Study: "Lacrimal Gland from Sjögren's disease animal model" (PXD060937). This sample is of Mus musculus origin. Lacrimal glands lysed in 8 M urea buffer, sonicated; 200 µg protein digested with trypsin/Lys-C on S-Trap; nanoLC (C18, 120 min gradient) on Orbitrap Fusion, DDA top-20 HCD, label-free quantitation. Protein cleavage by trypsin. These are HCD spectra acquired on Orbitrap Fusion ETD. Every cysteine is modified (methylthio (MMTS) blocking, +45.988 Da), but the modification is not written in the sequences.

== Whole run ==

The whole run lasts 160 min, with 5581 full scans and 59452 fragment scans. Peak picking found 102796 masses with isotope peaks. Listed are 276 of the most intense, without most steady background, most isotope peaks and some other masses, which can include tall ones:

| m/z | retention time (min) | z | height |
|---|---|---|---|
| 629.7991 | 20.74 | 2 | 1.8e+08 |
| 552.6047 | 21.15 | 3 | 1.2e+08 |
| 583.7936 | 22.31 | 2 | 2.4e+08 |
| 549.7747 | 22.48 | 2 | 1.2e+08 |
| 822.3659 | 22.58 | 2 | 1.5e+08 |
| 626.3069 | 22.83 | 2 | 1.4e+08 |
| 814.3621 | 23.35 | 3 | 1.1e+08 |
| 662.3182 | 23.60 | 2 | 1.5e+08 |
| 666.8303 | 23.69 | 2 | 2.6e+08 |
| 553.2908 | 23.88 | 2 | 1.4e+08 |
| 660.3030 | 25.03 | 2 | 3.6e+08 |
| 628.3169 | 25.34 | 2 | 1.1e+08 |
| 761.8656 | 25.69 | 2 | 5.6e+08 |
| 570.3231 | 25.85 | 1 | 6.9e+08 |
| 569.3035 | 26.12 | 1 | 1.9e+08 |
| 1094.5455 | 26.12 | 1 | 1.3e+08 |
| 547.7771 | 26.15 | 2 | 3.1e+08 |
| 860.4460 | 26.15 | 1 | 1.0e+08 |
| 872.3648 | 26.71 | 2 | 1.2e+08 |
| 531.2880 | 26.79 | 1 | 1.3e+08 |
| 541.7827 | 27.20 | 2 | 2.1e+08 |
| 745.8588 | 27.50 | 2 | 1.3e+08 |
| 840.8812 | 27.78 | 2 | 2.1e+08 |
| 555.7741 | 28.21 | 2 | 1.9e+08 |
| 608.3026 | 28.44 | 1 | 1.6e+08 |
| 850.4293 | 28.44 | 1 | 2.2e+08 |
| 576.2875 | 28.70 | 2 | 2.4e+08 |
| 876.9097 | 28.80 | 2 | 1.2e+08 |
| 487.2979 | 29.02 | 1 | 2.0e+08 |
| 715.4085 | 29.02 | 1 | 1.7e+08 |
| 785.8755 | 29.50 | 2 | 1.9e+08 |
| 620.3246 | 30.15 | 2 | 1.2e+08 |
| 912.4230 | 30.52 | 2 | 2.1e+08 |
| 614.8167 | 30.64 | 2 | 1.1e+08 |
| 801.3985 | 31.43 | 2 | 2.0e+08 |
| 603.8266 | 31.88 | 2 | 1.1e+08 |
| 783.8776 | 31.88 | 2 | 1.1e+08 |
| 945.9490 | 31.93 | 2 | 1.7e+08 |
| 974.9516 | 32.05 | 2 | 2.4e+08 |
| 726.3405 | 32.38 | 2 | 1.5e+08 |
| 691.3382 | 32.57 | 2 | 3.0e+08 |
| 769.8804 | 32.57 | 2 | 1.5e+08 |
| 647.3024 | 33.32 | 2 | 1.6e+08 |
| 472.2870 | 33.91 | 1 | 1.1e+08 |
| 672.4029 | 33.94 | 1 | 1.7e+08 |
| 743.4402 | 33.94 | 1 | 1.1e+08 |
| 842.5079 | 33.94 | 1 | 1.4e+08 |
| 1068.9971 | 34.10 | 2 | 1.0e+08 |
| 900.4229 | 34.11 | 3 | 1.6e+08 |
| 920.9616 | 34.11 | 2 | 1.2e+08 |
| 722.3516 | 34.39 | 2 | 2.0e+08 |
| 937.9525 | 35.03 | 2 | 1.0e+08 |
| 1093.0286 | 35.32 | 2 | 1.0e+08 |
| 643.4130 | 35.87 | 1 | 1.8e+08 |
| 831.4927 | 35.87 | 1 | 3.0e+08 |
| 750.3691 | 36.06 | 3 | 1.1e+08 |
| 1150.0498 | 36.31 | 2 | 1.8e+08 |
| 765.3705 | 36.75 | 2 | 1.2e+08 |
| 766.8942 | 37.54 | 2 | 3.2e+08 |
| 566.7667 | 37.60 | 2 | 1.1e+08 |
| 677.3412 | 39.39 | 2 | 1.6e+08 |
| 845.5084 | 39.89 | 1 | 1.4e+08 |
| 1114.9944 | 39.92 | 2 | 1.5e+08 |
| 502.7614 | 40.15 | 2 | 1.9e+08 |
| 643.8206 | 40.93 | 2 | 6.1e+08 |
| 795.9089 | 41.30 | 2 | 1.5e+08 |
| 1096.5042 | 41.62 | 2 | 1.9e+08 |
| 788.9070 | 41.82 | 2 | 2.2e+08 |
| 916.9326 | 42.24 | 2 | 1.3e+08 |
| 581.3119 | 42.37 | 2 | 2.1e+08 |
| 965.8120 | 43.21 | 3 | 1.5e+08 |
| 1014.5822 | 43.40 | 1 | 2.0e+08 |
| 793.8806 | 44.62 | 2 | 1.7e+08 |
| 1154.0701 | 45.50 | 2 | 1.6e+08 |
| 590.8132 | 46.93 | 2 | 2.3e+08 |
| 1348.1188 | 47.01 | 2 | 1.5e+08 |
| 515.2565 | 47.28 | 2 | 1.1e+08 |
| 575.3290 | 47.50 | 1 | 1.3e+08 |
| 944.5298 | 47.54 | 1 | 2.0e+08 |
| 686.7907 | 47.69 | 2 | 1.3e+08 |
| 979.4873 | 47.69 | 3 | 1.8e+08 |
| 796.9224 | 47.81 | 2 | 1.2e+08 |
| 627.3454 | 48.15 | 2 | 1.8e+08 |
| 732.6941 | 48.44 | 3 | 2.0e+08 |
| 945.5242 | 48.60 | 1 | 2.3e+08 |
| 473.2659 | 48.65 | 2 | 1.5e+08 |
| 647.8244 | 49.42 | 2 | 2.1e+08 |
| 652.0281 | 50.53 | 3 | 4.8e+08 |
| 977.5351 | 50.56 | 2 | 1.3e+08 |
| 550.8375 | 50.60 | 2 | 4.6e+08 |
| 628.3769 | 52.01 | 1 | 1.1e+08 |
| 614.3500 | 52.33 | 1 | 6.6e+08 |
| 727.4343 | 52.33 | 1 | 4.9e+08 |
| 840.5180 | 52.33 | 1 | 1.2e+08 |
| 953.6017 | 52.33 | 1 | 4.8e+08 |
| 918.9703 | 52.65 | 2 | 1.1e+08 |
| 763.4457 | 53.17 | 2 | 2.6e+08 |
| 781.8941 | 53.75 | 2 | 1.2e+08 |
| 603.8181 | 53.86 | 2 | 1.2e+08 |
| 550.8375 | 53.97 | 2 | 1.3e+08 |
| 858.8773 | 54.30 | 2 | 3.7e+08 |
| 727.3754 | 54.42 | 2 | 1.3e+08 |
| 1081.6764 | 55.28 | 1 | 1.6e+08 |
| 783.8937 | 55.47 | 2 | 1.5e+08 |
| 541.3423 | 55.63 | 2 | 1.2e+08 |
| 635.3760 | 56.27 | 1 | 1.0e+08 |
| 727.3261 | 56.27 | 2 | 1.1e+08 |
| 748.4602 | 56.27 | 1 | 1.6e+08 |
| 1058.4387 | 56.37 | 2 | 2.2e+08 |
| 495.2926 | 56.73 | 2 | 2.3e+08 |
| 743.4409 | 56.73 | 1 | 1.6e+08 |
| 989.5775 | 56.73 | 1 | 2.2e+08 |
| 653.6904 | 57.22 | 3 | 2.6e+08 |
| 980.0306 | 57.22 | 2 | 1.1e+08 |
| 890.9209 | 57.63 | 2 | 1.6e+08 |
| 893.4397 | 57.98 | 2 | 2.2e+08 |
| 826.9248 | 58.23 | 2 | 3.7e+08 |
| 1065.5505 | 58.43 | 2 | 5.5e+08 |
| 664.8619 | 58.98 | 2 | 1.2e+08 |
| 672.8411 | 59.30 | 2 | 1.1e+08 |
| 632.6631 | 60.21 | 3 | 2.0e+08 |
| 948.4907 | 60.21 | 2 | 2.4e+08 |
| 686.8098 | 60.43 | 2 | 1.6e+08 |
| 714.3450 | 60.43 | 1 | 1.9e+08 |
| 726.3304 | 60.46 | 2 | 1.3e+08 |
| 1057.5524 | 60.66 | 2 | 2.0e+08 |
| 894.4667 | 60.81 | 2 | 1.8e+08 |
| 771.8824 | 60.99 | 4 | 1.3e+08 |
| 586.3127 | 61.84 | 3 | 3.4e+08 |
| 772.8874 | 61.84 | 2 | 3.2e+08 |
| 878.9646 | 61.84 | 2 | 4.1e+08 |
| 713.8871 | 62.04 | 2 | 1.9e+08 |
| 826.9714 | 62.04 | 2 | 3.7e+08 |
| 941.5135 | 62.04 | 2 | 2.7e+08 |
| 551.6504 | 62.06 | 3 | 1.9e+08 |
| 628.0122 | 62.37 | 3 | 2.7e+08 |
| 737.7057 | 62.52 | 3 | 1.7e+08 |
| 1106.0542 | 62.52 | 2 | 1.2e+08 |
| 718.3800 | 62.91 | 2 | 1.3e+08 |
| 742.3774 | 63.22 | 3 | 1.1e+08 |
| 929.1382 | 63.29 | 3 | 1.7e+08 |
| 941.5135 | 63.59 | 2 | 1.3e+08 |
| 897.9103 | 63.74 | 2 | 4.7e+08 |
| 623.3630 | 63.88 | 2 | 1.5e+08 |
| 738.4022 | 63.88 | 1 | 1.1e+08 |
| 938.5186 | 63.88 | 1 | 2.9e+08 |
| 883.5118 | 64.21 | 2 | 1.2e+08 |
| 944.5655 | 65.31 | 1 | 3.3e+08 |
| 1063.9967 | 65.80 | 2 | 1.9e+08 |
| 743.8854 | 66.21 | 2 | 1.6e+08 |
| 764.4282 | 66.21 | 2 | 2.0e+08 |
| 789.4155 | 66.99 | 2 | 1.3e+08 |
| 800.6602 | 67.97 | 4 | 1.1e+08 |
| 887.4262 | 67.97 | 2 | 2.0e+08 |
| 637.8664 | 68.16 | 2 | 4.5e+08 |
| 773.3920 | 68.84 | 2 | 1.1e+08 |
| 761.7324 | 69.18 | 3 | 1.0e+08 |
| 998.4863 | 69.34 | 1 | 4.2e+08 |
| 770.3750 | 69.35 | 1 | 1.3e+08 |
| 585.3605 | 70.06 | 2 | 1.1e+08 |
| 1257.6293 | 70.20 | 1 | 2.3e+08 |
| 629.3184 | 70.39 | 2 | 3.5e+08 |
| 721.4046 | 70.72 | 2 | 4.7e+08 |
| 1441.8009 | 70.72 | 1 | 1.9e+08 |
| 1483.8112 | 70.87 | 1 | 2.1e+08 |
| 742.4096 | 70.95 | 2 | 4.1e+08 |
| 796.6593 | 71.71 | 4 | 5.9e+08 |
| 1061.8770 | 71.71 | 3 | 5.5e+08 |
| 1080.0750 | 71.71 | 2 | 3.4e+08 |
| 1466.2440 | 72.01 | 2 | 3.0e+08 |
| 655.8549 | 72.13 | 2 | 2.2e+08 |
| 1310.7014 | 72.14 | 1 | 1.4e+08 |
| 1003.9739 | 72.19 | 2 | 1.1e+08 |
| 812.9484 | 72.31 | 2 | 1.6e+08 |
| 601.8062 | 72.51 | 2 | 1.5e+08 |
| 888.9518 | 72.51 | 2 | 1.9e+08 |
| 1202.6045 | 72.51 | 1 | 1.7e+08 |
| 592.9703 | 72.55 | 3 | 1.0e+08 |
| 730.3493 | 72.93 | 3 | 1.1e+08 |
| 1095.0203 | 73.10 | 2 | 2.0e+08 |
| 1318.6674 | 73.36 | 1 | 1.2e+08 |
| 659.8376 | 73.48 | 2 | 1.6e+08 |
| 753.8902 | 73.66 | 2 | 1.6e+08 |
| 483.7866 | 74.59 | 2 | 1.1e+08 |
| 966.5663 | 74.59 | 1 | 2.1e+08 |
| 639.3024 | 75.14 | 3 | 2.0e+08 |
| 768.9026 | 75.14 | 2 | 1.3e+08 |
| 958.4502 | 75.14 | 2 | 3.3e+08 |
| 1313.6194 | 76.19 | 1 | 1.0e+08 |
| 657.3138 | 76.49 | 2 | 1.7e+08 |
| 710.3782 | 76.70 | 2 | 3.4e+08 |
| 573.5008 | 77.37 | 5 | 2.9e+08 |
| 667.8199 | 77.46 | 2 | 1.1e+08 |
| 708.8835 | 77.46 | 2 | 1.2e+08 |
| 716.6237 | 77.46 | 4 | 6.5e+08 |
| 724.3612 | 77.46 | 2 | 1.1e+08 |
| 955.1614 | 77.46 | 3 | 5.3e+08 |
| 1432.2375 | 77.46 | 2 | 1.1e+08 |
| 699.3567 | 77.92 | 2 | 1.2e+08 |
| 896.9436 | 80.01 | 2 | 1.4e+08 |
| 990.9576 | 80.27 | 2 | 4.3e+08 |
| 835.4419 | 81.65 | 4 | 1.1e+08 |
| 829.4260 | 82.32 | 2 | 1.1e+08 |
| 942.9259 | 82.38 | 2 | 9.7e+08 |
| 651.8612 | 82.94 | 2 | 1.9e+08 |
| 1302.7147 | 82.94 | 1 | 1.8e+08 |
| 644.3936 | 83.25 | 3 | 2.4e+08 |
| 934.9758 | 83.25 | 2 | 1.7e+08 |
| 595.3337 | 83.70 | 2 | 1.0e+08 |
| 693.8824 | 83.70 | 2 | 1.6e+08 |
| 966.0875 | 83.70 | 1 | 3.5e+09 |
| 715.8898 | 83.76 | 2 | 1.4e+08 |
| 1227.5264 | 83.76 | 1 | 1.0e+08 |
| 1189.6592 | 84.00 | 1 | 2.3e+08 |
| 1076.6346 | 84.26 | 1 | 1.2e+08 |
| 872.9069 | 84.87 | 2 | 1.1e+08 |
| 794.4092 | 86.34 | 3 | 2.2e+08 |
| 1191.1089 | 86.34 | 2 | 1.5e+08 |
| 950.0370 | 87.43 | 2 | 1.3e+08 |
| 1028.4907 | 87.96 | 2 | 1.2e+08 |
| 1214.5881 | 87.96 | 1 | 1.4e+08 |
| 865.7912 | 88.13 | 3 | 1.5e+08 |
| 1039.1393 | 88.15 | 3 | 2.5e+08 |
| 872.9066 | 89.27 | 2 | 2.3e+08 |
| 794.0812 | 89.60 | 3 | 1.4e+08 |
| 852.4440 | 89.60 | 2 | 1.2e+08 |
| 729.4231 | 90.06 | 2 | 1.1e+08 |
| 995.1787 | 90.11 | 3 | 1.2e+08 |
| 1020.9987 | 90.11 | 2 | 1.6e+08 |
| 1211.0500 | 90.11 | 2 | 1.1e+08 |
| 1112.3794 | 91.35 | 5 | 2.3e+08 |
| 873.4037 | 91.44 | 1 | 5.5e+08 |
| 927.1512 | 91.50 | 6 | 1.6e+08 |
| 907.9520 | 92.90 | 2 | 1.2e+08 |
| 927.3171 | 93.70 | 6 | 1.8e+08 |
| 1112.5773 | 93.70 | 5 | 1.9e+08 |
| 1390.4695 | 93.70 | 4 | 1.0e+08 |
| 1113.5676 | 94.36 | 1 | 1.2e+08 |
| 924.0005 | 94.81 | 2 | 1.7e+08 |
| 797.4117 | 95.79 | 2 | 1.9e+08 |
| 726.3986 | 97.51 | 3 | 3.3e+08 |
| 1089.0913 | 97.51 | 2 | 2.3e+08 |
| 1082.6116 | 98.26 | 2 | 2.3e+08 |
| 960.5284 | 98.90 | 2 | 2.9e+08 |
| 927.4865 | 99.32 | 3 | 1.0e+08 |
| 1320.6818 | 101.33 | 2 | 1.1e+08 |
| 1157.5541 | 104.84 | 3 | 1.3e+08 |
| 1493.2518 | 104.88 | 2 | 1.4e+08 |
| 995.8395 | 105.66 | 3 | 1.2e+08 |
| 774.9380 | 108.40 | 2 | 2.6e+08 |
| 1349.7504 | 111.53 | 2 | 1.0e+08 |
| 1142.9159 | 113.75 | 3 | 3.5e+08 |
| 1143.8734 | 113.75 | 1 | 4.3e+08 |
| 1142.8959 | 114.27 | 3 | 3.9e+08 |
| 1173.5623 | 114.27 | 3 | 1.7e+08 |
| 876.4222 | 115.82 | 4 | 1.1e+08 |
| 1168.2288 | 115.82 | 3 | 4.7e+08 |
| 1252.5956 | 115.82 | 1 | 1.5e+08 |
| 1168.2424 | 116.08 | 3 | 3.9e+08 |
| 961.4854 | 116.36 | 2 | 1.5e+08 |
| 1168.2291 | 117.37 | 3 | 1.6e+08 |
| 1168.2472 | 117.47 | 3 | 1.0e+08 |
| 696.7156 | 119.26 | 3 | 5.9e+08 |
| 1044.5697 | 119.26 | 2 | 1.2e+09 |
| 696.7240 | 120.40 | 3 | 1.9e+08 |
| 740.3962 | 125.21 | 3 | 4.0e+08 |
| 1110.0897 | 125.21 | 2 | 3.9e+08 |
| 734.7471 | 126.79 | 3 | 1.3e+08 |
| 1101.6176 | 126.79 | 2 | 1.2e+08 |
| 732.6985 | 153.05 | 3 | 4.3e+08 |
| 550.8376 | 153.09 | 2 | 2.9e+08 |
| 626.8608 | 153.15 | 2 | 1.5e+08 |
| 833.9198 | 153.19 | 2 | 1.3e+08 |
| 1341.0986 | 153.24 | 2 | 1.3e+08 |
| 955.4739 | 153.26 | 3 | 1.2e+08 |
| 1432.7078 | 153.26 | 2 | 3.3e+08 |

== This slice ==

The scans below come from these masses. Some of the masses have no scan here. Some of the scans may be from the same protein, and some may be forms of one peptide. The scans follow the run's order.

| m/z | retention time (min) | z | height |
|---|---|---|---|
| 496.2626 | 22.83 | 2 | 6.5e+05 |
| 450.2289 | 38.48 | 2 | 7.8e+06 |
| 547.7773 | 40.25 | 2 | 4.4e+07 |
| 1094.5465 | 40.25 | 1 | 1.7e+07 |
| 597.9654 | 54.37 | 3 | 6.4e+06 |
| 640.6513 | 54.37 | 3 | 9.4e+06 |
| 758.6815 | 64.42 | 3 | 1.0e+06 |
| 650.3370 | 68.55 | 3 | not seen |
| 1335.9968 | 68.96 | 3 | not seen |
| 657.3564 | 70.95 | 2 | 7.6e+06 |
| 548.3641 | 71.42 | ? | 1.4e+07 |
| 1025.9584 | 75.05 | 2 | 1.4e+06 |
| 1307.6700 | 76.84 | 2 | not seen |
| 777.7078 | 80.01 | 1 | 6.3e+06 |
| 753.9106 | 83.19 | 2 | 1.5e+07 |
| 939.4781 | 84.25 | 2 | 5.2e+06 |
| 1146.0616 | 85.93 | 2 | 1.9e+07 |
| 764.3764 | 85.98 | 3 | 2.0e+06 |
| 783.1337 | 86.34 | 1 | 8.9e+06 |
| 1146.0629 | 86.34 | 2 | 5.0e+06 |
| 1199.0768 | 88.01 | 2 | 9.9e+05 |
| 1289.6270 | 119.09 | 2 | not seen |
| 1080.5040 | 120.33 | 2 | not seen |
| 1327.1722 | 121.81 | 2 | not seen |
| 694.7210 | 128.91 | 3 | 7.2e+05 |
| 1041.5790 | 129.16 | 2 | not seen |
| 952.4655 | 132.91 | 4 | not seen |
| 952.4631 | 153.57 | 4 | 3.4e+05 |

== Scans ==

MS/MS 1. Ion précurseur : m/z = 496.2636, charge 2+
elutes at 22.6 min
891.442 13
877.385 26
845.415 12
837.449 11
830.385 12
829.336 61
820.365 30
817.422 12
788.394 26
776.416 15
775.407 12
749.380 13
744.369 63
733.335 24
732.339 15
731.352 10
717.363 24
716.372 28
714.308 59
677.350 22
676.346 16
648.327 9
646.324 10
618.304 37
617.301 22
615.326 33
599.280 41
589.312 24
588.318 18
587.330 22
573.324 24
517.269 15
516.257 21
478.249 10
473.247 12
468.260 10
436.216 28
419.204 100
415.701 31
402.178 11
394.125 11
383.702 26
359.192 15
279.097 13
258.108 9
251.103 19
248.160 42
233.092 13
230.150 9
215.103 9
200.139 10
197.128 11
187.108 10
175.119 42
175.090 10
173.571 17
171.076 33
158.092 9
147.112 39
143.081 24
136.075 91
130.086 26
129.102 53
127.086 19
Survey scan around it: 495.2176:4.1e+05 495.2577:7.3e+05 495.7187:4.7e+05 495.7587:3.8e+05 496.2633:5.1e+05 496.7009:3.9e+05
Best match: RFDPVETK
Certainty: 99%
Not ruled out: none
Fragment matches: 129.102 y1-H2O; 130.086 y1-NH3; 147.112 y1; 230.150 y2-H2O; 248.160 y2; 359.192 y3-H2O; 402.178 b3-NH3; 419.204 b3; 516.257 b4; 573.324 y5; 587.330 a5; 615.326 b5; 716.372 a6; 744.369 b6; 817.422 a7; 845.415 b7

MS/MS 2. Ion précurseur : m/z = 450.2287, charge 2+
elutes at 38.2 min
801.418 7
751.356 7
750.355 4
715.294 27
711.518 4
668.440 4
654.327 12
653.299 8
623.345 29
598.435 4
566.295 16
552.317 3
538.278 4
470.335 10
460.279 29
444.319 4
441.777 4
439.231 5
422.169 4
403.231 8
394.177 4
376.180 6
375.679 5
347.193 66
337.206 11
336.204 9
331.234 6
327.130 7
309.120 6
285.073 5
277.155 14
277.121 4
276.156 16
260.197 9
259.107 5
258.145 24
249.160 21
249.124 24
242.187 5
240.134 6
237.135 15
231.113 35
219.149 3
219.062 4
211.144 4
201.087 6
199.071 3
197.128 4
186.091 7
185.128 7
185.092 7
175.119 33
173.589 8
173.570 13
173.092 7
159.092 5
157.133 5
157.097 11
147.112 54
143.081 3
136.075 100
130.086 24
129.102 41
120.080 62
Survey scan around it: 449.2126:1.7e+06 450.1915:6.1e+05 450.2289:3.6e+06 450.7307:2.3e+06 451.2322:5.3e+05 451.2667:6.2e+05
Best match: EFYIAEK
Certainty: 99%
Not ruled out: none
Fragment matches: 120.080 imm(F); 129.102 y1-H2O; 130.086 y1-NH3; 136.075 imm(Y); 147.112 y1; 157.133 internal IA-CO; 173.092 internal AE-CO; 185.128 internal IA; 201.087 internal AE; 249.124 a2; 249.160 internal YI-CO; 258.145 y2-H2O; 259.107 b2-H2O; 276.156 y2; 277.121 b2; 277.155 internal YI; 347.193 y3; 422.169 b3-H2O; 460.279 y4; 623.345 y5

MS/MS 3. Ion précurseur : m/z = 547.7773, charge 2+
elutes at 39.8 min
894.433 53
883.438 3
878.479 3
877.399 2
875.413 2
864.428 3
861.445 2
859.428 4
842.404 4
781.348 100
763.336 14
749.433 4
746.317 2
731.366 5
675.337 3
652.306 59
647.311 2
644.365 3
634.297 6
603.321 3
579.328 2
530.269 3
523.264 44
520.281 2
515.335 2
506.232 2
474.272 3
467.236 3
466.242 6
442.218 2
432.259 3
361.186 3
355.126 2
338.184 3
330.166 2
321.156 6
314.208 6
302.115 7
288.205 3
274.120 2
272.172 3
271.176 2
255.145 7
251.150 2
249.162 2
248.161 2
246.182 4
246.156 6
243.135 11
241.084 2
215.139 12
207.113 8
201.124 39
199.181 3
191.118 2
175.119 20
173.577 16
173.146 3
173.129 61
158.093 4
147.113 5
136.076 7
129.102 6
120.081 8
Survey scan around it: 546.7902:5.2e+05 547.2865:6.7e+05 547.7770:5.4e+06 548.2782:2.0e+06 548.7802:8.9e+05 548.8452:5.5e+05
Best match: SLIEEGGAYR
Certainty: 99%
Not ruled out: none
Fragment matches: 136.076 imm(Y); 158.093 y1-NH3; 173.129 a2; 175.119 y1; 201.124 b2; 215.139 internal IE-CO; 243.135 internal IE; 314.208 b3; 321.156 y2-NH3; 338.184 y2; 466.242 y4; 506.232 y5-NH3; 523.264 y5; 634.297 y6-H2O; 652.306 y6; 763.336 y7-H2O; 781.348 y7; 877.399 y8-NH3; 894.433 y8

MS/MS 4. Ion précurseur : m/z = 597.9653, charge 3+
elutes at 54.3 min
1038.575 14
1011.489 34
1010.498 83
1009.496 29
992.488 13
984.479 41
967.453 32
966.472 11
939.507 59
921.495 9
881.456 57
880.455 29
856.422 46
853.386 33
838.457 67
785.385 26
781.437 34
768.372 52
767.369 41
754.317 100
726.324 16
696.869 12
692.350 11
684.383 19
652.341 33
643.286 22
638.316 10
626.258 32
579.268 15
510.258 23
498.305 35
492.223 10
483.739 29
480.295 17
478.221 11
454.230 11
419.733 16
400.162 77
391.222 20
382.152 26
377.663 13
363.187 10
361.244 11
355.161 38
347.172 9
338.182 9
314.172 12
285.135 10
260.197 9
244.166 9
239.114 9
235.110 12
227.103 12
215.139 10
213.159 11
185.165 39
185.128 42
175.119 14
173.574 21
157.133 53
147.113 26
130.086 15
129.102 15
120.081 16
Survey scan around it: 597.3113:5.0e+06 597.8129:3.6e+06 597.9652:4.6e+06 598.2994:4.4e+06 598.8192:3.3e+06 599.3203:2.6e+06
Best match: DFHPEQVTGPWHTLK
Certainty: 99%
Not ruled out: none
Fragment matches: 120.081 imm(F); 129.102 y1-H2O; 130.086 y1-NH3; 147.113 y1; 215.139 internal TL; 227.103 internal PE; 235.110 a2; 239.114 internal HT; 260.197 y2; 285.135 internal FH; 355.161 internal PEQ; 361.244 y3; 377.663 b6(2+); 382.152 b3-H2O; 391.222 y6(2+); 400.162 b3; 419.733 y7(2+); 454.230 internal PEQV; 478.221 internal GPWH; 480.295 y4-H2O; 492.223 internal HPEQ; 498.305 y4; 626.258 b5; 684.383 y5; 696.869 y12(2+); 726.324 a6; 754.317 b6; 781.437 y6; 838.457 y7; 853.386 b7; 921.495 y8-H2O; 939.507 y8; 1038.575 y9

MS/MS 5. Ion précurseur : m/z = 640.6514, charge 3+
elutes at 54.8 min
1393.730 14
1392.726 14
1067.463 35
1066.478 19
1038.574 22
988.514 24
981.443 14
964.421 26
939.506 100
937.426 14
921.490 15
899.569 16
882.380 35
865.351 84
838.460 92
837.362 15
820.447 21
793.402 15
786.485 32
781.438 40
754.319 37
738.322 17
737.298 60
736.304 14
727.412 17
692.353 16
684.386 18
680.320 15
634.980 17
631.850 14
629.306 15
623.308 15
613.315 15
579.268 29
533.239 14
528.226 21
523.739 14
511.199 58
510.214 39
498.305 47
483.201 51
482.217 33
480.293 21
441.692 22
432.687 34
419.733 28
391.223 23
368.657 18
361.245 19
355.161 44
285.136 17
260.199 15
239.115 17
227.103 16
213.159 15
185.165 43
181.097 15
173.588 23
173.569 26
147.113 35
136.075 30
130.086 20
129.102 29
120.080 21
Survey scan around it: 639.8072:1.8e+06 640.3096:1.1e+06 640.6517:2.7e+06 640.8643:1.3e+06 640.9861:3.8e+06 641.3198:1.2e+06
Against scan 4, the neutral mass is about 128.06 Da heavier. The two peak together, so the shorter may have broken off the longer in the ion source. The peaks in common include that scan's y4, y5, y6, y6(2+), y7, y7(2+), y8 and y9. Shifted by that mass, divided by the ion's charge: scan 4's b3 to 528.226 (b4 here), b5 to 754.319 (b6 here), b6 to 882.380 (b7 here), b6(2+) to 441.692 (b7(2+) here), b7 to 981.443 (b8 here).
Best match: QDFHPEQVTGPWHTLK
Certainty: 99%
Not ruled out: none
Fragment matches: 120.080 imm(F); 129.102 y1-H2O; 130.086 y1-NH3; 147.113 y1; 227.103 internal PE; 239.115 internal HT; 260.199 y2; 285.136 internal FH; 355.161 internal PEQ; 361.245 y3; 368.657 b6-H2O(2+); 391.223 y6(2+); 419.733 y7(2+); 432.687 b7-H2O(2+); 441.692 b7(2+); 480.293 y4-H2O; 482.217 b8-H2O(2+); 498.305 y4; 510.214 b4-H2O; 511.199 b4-NH3; 528.226 b4; 533.239 b9-NH3(2+); 634.980 p-NH3(3+); 684.386 y5; 736.304 b6-H2O; 737.298 b6-NH3; 754.319 b6; 781.438 y6; 820.447 y7-H2O; 838.460 y7; 865.351 b7-NH3; 882.380 b7; 921.490 y8-H2O; 939.506 y8; 964.421 b8-NH3; 981.443 b8; 1038.574 y9; 1392.726 y12; 1393.730 y12 isotope

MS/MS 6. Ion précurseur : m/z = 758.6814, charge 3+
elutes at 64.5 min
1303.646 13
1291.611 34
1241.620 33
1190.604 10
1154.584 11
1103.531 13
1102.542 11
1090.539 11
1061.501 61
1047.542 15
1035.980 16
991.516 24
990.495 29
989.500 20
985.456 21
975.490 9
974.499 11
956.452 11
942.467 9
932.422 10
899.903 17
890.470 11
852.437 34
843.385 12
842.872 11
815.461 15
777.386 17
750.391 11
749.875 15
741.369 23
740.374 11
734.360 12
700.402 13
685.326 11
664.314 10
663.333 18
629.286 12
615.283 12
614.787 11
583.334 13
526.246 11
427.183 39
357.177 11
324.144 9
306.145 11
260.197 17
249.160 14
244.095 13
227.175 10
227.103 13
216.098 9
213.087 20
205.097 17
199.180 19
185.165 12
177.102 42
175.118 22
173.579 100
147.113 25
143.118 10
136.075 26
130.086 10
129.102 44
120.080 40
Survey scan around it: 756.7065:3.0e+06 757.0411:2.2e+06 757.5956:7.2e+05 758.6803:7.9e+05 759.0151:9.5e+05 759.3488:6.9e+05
Best match: GFTGIDSDYEKPETPECVLK
Certainty: 90%
Not ruled out: none
Fragment matches: 120.080 imm(F); 129.102 y1-H2O; 130.086 y1-NH3; 136.075 imm(Y); 147.113 y1; 177.102 a2; 205.097 b2; 260.197 y2; 306.145 b3; 734.360 y6; 741.369 y12(2+); 899.903 y15(2+); 956.452 y16(2+); 1061.501 y9

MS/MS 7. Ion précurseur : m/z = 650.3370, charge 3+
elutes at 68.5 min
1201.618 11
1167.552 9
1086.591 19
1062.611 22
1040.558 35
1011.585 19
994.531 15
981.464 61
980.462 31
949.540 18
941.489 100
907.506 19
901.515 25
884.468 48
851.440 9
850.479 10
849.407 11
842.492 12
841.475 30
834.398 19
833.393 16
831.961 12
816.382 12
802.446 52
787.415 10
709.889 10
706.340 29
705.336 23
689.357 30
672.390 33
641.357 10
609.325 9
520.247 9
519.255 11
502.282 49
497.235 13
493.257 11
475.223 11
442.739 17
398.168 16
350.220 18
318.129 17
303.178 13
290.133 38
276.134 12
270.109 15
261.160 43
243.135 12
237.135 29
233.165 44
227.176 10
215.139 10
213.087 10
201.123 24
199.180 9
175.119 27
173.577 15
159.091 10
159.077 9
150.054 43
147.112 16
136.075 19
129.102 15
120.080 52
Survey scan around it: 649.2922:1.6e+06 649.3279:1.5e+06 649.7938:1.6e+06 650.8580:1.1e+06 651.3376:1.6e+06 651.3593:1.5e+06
Best match: no reliable match
Part of the spectrum fits: FLVGPDGIPVMR, charge 2, m/z 650.86; its peaks: 175.119 y1; 261.160 b2; 502.282 y4; 672.390 y6; 787.415 y7; 884.468 y8; 941.489 y9; 1040.558 y10

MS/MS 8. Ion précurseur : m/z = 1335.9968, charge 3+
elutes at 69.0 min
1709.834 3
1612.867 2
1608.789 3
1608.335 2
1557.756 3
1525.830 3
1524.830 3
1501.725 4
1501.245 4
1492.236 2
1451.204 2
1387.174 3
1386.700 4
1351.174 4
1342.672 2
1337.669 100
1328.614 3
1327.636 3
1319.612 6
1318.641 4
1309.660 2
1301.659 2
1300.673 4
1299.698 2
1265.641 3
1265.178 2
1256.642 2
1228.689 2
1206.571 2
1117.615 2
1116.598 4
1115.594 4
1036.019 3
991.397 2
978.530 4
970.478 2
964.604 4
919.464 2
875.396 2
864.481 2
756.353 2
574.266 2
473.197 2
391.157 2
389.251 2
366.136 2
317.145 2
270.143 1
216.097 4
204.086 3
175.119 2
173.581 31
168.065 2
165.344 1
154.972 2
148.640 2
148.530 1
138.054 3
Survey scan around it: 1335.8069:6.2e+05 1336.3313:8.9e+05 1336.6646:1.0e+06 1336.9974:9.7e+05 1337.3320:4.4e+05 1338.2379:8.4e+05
Best match: TNTSSVTTTITQATATANTANTENSPQALHNSQFLLTR
Certainty: 90%
Not ruled out: none
Fragment matches: 175.119 y1; 216.097 b2; 317.145 b3; 389.251 y3; 473.197 b5-H2O; 864.481 y7; 875.396 b9-H2O; 919.464 y16-NH3(2+); 978.530 y8; 1115.594 y9; 1116.598 y9 isotope; 1228.689 y10; 1299.698 y11; 1492.236 y28-NH3(2+); 1524.830 y13; 1525.830 y13 isotope

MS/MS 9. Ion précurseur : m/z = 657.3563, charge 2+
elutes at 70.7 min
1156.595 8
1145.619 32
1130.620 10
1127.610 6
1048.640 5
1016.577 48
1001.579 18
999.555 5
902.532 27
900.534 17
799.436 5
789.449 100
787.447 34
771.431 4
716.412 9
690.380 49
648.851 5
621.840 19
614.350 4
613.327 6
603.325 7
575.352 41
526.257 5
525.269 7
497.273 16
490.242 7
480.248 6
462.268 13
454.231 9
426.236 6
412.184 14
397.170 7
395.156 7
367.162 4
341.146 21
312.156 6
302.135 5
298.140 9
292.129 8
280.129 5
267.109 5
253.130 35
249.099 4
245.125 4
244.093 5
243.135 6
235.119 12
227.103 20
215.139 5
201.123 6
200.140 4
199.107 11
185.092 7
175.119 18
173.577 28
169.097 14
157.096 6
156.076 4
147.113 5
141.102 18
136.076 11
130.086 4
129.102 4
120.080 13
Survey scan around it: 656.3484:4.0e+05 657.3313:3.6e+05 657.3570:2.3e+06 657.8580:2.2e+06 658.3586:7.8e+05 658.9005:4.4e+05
Best match: APENIVDLSLSR
Certainty: 99%
Not ruled out: none
Fragment matches: 141.102 a2; 169.097 b2; 175.119 y1; 199.107 internal PE-CO; 201.123 internal LS; 227.103 internal PE; 244.093 internal EN; 245.125 y2-NH3; 280.129 b3-H2O; 298.140 b3; 341.146 internal PEN; 395.156 b4-NH3; 412.184 b4; 454.231 internal PENI; 462.268 y4; 497.273 a5; 525.269 b5; 575.352 y5; 613.327 y11-NH3(2+); 621.840 y11(2+); 648.851 p-NH3(2+); 690.380 y6; 771.431 y7-H2O; 789.449 y7; 902.532 y8; 999.555 y9-NH3; 1016.577 y9; 1127.610 y10-H2O; 1145.619 y10

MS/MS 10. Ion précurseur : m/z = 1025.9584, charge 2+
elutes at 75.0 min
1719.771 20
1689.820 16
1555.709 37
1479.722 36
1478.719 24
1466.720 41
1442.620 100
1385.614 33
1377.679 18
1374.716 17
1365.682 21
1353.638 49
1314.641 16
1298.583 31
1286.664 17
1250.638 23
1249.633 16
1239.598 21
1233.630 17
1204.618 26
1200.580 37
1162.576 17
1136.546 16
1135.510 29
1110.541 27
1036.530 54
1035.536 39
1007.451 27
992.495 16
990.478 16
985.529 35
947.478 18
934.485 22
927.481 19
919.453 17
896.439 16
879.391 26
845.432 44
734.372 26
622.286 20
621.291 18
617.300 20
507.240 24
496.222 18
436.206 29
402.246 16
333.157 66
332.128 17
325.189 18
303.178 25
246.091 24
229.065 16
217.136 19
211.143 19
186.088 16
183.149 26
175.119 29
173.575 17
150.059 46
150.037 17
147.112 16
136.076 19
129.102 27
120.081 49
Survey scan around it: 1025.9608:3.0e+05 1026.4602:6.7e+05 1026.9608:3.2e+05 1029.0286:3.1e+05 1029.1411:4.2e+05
Best match: NAFYIGSYQQCINEAQR
Certainty: 99%
Not ruled out: none
Fragment matches: 120.081 imm(F); 136.076 imm(Y); 175.119 y1; 186.088 b2; 303.178 y2; 333.157 b3; 496.222 b4; 617.300 y5; 879.391 y7; 1007.451 y8; 1135.510 y9; 1298.583 y10; 1385.614 y11; 1442.620 y12; 1555.709 y13
Likely interfering peptide: ENENVINEYSSILEDQR, charge 2, m/z 1026.48; its peaks: 947.478 y8; 1110.541 y9; 1239.598 y10; 1353.638 y11; 1466.720 y12

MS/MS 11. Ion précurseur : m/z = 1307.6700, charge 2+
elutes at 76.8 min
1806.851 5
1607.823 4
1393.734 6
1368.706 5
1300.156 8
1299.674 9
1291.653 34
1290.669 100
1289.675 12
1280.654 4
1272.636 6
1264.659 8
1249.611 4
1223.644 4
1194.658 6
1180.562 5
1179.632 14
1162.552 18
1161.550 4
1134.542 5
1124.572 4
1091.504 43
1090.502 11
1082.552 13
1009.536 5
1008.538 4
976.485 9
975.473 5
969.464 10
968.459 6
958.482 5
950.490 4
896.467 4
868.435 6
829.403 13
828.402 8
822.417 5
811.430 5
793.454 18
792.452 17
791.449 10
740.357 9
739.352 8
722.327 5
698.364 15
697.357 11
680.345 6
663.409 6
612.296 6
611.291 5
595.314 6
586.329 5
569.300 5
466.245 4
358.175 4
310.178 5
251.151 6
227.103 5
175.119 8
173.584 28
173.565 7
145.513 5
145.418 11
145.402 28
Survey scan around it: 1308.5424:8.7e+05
Best match: LHGGTPANFLDVGGGATVQQVTEAFK
Certainty: 60%
Not ruled out: none
Fragment matches: 251.151 b2; 466.245 b5; 595.314 y5; 697.357 b15(2+); 950.490 y8; 1008.538 b10; 1009.536 b10 isotope

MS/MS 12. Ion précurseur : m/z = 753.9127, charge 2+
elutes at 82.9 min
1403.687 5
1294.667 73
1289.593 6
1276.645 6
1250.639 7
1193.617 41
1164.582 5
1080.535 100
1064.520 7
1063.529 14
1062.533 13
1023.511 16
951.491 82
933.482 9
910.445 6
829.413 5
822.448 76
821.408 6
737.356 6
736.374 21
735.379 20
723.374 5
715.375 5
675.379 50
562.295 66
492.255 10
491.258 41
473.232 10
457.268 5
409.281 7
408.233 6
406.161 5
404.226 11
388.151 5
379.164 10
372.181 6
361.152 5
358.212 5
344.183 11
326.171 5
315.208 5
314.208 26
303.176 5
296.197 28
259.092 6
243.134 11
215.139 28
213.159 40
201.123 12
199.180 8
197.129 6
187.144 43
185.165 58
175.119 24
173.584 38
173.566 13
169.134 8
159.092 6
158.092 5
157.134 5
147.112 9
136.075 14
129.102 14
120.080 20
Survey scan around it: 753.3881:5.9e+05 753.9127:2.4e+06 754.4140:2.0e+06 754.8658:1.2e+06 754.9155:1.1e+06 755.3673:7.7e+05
Best match: LVTLEEFLASTQR
Certainty: 99%
Not ruled out: none
Fragment matches: 120.080 imm(F); 158.092 y1-NH3; 175.119 y1; 185.165 a2; 187.144 internal TL-CO; 197.129 internal TL-H2O; 201.123 internal VT; 213.159 b2; 215.139 internal TL; 243.134 internal LE; 259.092 internal EE; 296.197 b3-H2O; 303.176 y2; 314.208 b3; 326.171 internal TLE-H2O; 344.183 internal TLE; 388.151 internal EEF-H2O; 404.226 y3; 406.161 internal EEF; 409.281 b4-H2O; 491.258 y4; 562.295 y5; 675.379 y6; 822.448 y7; 933.482 y8-H2O; 951.491 y8; 1080.535 y9; 1193.617 y10; 1276.645 y11-H2O; 1294.667 y11

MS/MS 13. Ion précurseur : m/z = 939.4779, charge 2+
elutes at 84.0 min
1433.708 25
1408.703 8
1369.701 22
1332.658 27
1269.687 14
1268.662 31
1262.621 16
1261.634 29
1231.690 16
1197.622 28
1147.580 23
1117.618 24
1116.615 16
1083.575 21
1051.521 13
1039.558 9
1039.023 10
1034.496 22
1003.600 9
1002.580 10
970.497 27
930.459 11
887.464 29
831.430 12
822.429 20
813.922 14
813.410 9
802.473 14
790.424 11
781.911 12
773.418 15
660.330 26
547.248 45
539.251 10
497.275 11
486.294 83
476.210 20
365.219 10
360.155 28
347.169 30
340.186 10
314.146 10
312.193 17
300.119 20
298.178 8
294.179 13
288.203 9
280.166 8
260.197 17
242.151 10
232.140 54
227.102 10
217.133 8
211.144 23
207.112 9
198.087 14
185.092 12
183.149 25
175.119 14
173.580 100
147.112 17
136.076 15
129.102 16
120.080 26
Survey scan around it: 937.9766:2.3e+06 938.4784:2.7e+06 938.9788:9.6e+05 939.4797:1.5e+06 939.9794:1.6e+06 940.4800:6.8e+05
Best match: FSPLTANLM[Oxidation]NLLAEN[Deamidated]GR
Certainty: 99%
Not ruled out: none
Fragment matches: 120.080 imm(F); 175.119 y1; 207.112 a2; 232.140 y2; 280.166 internal SPL-H2O; 298.178 internal SPL; 312.193 internal PLT; 347.169 y3; 476.210 y4; 497.275 internal PLTAN; 547.248 y5; 660.330 y6; 773.418 y7; 790.424 y15-CH4SO(2+); 813.922 y15-NH3(2+); 822.429 y15(2+); 887.464 y8; 970.497 y9-CH4SO; 1034.496 y9; 1083.575 y10-CH4SO; 1147.580 y10; 1197.622 y11-CH4SO; 1261.634 y11; 1268.662 y12-CH4SO; 1332.658 y12; 1369.701 y13-CH4SO; 1433.708 y13

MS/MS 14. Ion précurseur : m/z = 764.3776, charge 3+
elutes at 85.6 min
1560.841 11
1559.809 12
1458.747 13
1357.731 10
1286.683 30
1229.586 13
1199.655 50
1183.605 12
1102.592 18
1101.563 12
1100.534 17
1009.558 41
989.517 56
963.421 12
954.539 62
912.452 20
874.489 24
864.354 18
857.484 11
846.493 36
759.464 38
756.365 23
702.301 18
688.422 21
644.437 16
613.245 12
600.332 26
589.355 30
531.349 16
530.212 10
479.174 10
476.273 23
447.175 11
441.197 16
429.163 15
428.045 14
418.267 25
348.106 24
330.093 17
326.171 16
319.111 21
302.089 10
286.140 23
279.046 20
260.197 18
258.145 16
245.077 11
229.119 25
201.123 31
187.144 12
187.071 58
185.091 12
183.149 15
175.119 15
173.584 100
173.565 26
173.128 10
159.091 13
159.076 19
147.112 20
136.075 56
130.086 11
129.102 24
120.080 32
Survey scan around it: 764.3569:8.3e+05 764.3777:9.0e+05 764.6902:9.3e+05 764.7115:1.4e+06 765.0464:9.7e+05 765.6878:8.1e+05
Best match: GEVPCTVTTASPLDDAVLSELK
Certainty: 99%
Not ruled out: none
Fragment matches: 129.102 y1-H2O; 130.086 y1-NH3; 147.112 y1; 159.076 a2; 187.071 b2; 258.145 a3; 260.197 y2; 286.140 b3; 326.171 internal EVP; 330.093 internal PCT-H2O; 348.106 internal PCT; 441.197 internal PLDD; 447.175 internal VPCT; 476.273 y4; 589.355 y5; 600.332 y11(2+); 688.422 y6; 759.464 y7; 874.489 y8; 989.517 y9; 1102.592 y10; 1199.655 y11; 1286.683 y12; 1357.731 y13; 1458.747 y14; 1559.809 y15
Likely interfering peptide: WGEAGAEYVVESTGVFTTMEK, charge 3, m/z 764.36; its peaks: 756.365 y6; 864.354 b8; 912.452 y8; 963.421 b9; 1100.534 y10

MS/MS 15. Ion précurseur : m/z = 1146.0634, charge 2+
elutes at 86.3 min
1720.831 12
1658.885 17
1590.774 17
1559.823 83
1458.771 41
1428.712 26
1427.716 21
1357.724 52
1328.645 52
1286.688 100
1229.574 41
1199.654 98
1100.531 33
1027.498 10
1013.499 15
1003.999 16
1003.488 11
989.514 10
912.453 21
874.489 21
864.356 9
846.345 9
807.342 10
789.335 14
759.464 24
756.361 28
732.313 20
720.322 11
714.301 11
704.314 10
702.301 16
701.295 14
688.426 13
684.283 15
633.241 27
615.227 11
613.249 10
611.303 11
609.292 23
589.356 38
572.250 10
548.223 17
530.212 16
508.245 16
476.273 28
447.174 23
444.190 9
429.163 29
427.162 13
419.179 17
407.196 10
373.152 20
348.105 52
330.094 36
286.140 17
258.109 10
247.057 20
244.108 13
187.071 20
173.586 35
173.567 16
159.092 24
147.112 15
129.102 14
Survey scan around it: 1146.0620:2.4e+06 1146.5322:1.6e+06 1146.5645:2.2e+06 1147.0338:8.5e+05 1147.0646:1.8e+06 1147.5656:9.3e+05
Same neutral mass as scan 14, at another charge. The peaks in common include that scan's y7, y8, y9, y11, y12, y13, y14 and y15.
Best match: GEVPCTVTTASPLDDAVLSELK
Certainty: 99%
Not ruled out: none
Fragment matches: 129.102 y1-H2O; 147.112 y1; 187.071 b2; 247.057 internal PC; 286.140 b3; 330.094 internal PCT-H2O; 348.105 internal PCT; 447.174 internal VPCT; 476.273 y4; 548.223 internal PCTVT; 589.356 y5; 611.303 internal PLDDAV; 615.227 b6-H2O; 633.241 b6; 688.426 y6; 704.314 a7; 714.301 b7-H2O; 732.313 b7; 759.464 y7; 874.489 y8; 989.514 y9; 1003.488 y19(2+); 1199.654 y11; 1286.688 y12; 1357.724 y13; 1458.771 y14; 1559.823 y15; 1658.885 y16
Likely interfering peptide: WGEAGAEYVVESTGVFTTMEK, charge 2, m/z 1146.03; its peaks: 244.108 b2; 373.152 b3; 407.196 y3; 444.190 b4; 508.245 y4; 572.250 b6; 609.292 y5; 701.295 b7; 756.361 y6; 864.356 b8; 912.453 y8; 1013.499 y9; 1100.531 y10; 1229.574 y11; 1328.645 y12; 1427.716 y13; 1590.774 y14

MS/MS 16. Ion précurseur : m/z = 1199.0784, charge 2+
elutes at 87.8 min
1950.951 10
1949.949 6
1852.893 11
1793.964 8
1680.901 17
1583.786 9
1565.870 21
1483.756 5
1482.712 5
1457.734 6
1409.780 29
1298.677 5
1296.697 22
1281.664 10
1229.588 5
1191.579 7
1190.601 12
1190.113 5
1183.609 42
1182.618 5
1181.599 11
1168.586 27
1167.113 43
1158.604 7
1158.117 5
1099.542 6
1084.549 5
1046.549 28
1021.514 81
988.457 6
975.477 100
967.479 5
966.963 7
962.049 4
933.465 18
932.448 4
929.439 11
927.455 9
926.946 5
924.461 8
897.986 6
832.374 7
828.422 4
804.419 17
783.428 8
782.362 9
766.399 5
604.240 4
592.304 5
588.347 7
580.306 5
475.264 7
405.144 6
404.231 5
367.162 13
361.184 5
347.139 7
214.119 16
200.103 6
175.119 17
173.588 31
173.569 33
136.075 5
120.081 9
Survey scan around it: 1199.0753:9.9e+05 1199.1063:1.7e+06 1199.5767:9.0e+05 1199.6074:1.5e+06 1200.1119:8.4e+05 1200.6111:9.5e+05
Best match: VNFSPPGDTSNLFPGTWYLER
Certainty: 99%
Not ruled out: none
Fragment matches: 120.081 imm(F); 136.075 imm(Y); 175.119 y1; 214.119 b2; 361.184 b3; 367.162 internal PPGD; 580.306 y4; 766.399 y5; 924.461 y7; 926.946 y16(2+); 927.455 y16(2+) isotope; 966.963 y17-NH3(2+); 975.477 y17(2+); 1021.514 y8; 1168.586 y9; 1229.588 b12; 1281.664 y10; 1482.712 y12; 1583.786 y13; 1852.893 y16; 1949.949 y17; 1950.951 y17 isotope

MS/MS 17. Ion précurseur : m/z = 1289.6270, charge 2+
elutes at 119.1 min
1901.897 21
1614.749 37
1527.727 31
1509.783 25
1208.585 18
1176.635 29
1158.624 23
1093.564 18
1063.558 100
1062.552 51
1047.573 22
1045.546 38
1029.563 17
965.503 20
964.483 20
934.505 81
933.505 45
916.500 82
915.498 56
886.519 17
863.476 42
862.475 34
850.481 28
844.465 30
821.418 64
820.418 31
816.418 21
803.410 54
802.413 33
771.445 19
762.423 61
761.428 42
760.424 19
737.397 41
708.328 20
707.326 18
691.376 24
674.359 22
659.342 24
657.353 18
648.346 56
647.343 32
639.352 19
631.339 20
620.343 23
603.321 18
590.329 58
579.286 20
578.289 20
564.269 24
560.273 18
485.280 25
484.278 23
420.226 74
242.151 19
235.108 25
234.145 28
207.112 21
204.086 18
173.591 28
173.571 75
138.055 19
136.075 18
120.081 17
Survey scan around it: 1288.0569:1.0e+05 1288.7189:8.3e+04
Best match: SFLDTLSSLSGFDDQDLFGIWSK
Certainty: 99%
Not ruled out: none
Fragment matches: 120.081 imm(F); 207.112 a2; 234.145 y2; 235.108 b2; 420.226 y3; 564.269 b5; 590.329 y5; 659.342 b6-H2O; 737.397 y6; 850.481 y7; 964.483 b9; 965.503 y8; 1093.564 y9; 1208.585 y10; 1527.727 y13; 1614.749 y14; 1901.897 y17

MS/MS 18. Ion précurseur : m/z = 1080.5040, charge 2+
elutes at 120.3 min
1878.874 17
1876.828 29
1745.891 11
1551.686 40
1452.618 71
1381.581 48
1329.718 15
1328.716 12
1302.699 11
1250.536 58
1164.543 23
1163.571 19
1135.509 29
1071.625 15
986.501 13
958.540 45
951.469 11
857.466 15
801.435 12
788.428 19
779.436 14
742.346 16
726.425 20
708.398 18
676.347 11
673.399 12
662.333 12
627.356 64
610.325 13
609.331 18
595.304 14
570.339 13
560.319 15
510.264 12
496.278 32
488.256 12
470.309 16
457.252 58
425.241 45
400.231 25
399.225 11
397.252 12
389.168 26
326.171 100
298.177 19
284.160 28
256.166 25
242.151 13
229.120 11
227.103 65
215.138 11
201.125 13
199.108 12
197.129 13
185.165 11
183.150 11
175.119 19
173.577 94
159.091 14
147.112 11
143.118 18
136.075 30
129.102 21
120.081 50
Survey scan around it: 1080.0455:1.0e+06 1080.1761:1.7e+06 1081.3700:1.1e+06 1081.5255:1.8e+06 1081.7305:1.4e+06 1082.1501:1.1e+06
Best match: [Acetyl]-AGIPEVVAMDCEMVGLGPQR
Certainty: 99%
Not ruled out: none
Fragment matches: 175.119 y1; 256.166 a3; 284.160 b3; 326.171 internal PEV; 399.225 internal EVVA; 400.231 y3; 425.241 internal PEVV; 457.252 y4; 496.278 internal PEVVA; 510.264 b5; 570.339 y5; 609.331 b6; 610.325 y6-NH3; 627.356 y6; 708.398 b7; 726.425 y7; 779.436 b8; 857.466 y8; 986.501 y9; 1135.509 y10; 1250.536 y11; 1381.581 y12; 1452.618 y13; 1551.686 y14; 1876.828 y17

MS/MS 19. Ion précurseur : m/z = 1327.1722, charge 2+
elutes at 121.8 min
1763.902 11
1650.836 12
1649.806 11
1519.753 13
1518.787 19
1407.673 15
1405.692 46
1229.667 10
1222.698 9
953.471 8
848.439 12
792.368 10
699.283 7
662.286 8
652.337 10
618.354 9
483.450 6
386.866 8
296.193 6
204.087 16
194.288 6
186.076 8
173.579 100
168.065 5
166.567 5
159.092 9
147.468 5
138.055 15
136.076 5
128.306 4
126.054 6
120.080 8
Best match: ASYIEDLVLMLPQNIWDNLYSR
Certainty: 60%
Not ruled out: none
Fragment matches: 136.076 imm(Y); 159.092 imm(W); 652.337 y5; 792.368 b7; 1405.692 y11; 1518.787 y12; 1649.806 y13

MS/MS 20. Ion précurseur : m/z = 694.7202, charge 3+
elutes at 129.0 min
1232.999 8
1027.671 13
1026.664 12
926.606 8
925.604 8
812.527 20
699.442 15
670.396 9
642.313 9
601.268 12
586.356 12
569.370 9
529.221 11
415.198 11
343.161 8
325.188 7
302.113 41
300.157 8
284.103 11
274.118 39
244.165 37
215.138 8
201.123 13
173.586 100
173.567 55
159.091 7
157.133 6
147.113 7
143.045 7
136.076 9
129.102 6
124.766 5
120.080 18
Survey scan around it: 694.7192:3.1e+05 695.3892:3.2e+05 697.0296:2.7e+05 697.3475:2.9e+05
Best match: DWLADINDITILLTQIPK
Certainty: 99%
Not ruled out: none
Fragment matches: 129.102 y1-H2O; 147.113 y1; 159.091 imm(W); 215.138 internal IT; 244.165 y2; 274.118 a2; 284.103 b2-H2O; 300.157 internal LAD; 302.113 b2; 343.161 internal DIN; 415.198 b3; 586.356 y5; 601.268 b5; 699.442 y6; 812.527 y7; 925.604 y8; 926.606 y8 isotope; 1026.664 y9; 1027.671 y9 isotope

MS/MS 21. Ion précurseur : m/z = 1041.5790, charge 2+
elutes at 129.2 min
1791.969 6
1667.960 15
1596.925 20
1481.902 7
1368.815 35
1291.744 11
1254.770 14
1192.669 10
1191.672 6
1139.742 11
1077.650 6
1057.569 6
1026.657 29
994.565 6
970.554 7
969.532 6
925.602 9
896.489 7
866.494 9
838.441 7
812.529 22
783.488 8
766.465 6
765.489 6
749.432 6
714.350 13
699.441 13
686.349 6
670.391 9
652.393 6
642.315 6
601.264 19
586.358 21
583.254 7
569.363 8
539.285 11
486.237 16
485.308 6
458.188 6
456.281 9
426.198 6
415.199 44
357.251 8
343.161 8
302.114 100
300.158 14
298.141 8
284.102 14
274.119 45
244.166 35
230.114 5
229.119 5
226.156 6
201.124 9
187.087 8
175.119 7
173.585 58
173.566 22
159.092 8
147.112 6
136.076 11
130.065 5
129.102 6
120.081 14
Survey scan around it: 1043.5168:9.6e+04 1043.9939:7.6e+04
Same neutral mass as scan 20, at another charge and at about the same time. Shared peaks include scan 20's b5, y1, y2, y5, y6, y7, y8 and y9.
Best match: DWLADINDITILLTQIPK
Certainty: 99%
Not ruled out: none
Fragment matches: 129.102 y1-H2O; 147.112 y1; 159.092 imm(W); 201.124 internal DI-CO; 226.156 y2-H2O; 229.119 internal DI; 230.114 internal TQ; 244.166 y2; 274.119 a2; 284.102 b2-H2O; 300.158 internal LAD; 302.114 b2; 343.161 internal DIN; 357.251 y3; 415.199 b3; 456.281 internal LLTQ; 458.188 internal DIND; 485.308 y4; 486.237 b4; 583.254 b5-H2O; 586.358 y5; 601.264 b5; 686.349 a6; 699.441 y6; 714.350 b6; 812.529 y7; 925.602 y8; 1026.657 y9; 1139.742 y10; 1254.770 y11; 1368.815 y12; 1481.902 y13; 1596.925 y14; 1667.960 y15

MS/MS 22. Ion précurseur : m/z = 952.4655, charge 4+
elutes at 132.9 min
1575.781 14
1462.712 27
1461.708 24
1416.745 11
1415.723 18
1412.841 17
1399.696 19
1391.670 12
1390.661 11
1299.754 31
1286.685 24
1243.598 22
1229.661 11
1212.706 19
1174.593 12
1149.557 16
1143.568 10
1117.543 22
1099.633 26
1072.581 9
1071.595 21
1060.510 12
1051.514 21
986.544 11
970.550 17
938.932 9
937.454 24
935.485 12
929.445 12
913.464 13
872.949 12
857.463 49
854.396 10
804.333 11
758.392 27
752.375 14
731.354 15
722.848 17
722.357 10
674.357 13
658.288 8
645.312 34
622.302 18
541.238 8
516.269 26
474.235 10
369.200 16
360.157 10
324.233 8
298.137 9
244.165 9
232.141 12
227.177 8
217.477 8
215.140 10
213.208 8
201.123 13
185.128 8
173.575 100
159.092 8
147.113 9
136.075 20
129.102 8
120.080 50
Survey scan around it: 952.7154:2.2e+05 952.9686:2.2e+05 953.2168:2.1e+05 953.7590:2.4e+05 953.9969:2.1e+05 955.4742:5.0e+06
Best match: NSLTFVHVTEDFAIMDLENQSEGGTTIVIEFHGR
Certainty: 99%
Not ruled out: none
Fragment matches: 120.080 imm(F); 185.128 internal AI; 201.123 internal SL; 215.140 internal LT; 232.141 y2; 298.137 b3-NH3; 360.157 internal IMD; 369.200 y3; 516.269 y4; 622.302 b11(2+); 645.312 y5; 722.357 b13-H2O(2+); 722.848 b13-NH3(2+); 731.354 b13(2+); 758.392 y6; 857.463 y7; 937.454 y17(2+); 970.550 y8; 1051.514 y19(2+); 1071.595 y9; 1229.661 y11; 1243.598 b11; 1286.685 y12; 1390.661 b12; 1391.670 b12 isotope; 1415.723 y13; 1461.708 b13; 1462.712 b13 isotope

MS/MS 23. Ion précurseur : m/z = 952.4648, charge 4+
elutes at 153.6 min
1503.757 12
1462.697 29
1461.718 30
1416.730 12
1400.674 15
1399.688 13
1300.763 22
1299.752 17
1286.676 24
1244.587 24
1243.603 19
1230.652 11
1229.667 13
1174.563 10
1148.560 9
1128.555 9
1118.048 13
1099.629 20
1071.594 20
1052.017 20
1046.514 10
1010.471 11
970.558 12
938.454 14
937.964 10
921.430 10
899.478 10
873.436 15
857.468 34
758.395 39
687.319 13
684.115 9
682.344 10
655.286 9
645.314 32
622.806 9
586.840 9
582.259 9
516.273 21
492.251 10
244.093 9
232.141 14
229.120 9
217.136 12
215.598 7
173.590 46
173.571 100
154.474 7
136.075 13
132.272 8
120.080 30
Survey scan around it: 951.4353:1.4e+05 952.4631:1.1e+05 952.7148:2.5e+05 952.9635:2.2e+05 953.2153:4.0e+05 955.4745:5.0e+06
Same precursor as scan 22, but 21 min later. Shared peaks include scan 22's y4, y5, y6, y7, y8, y9, y11 and y12.
Best match: NSLTFVHVTEDFAIMDLENQSEGGTTIVIEFHGR
Certainty: 90%
Not ruled out: none
Fragment matches: 120.080 imm(F); 232.141 y2; 244.093 internal EGG; 516.273 y4; 645.314 y5; 687.319 b12-NH3(2+); 758.395 y6; 857.468 y7; 970.558 y8; 1071.594 y9; 1128.555 b10; 1229.667 y11; 1243.603 b11; 1286.676 y12; 1461.718 b13

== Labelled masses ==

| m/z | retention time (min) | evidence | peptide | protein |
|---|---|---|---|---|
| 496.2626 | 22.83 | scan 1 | RFDPVETK | Ero1b |
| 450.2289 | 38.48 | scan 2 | EFYIAEK | Lcn11 |
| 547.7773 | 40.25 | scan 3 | SLIEEGGAYR | Lcn11 |
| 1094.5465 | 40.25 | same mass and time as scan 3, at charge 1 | SLIEEGGAYR | Lcn11 |
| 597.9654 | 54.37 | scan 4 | DFHPEQVTGPWHTLK | Lcn11 |
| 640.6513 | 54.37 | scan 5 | QDFHPEQVTGPWHTLK | Lcn11 |
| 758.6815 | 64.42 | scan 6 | GFTGIDSDYEKPETPECVLK | Papss2 |
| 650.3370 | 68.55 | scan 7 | no label | - |
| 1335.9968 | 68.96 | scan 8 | TNTSSVTTTITQATATANTANTENSPQALHNSQFLLTR | Kcmf1 |
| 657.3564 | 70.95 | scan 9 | APENIVDLSLSR | Lcn11 |
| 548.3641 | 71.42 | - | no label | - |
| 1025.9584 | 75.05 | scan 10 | NAFYIGSYQQCINEAQR | Cope |
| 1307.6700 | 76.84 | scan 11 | LHGGTPANFLDVGGGATVQQVTEAFK (uncertain) | Sucla2, if the peptide is right |
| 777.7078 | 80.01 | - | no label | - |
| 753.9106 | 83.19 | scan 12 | LVTLEEFLASTQR | Nucb1 |
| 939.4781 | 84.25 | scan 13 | FSPLTANLM[Oxidation]NLLAEN[Deamidated]GR | Atp5po |
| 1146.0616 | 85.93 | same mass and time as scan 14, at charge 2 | GEVPCTVTTASPLDDAVLSELK | Atp5po |
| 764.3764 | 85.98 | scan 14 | GEVPCTVTTASPLDDAVLSELK | Atp5po |
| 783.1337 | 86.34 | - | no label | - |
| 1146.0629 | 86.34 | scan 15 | GEVPCTVTTASPLDDAVLSELK | Atp5po |
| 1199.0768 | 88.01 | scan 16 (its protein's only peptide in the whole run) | VNFSPPGDTSNLFPGTWYLER | Hmgcs2 (rests on one peptide) |
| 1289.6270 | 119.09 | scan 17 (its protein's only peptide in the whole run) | SFLDTLSSLSGFDDQDLFGIWSK | Acp3 (rests on one peptide) |
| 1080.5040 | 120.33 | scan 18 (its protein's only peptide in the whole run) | [Acetyl]-AGIPEVVAMDCEMVGLGPQR | Isg20 (rests on one peptide) |
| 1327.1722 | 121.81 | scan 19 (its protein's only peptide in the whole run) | ASYIEDLVLMLPQNIWDNLYSR (uncertain) | Usp33, if the peptide is right (rests on one peptide) |
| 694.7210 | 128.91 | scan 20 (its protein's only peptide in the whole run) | DWLADINDITILLTQIPK | Lipa (rests on one peptide) |
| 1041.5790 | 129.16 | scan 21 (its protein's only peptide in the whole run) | DWLADINDITILLTQIPK | Lipa (rests on one peptide) |
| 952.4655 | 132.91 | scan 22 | NSLTFVHVTEDFAIMDLENQSEGGTTIVIEFHGR | Lcn11 |
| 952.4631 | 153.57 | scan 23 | NSLTFVHVTEDFAIMDLENQSEGGTTIVIEFHGR | Lcn11 |

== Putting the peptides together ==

- Scans 2, 3, 4, 5, 9, 22 and 23: 6 peptides of Lipocalin 11 (Lcn11, A2BHR2). These scans cover residues 26-41, 48-57, 86-92, 107-140 and 162-173 of its 178 residues.
- Scans 13, 14 and 15: 2 peptides of ATP synthase peripheral stalk subunit OSCP, mitochondrial (Atp5po, Q9DB20). These scans cover residues 101-117 and 137-158 of its 213 residues.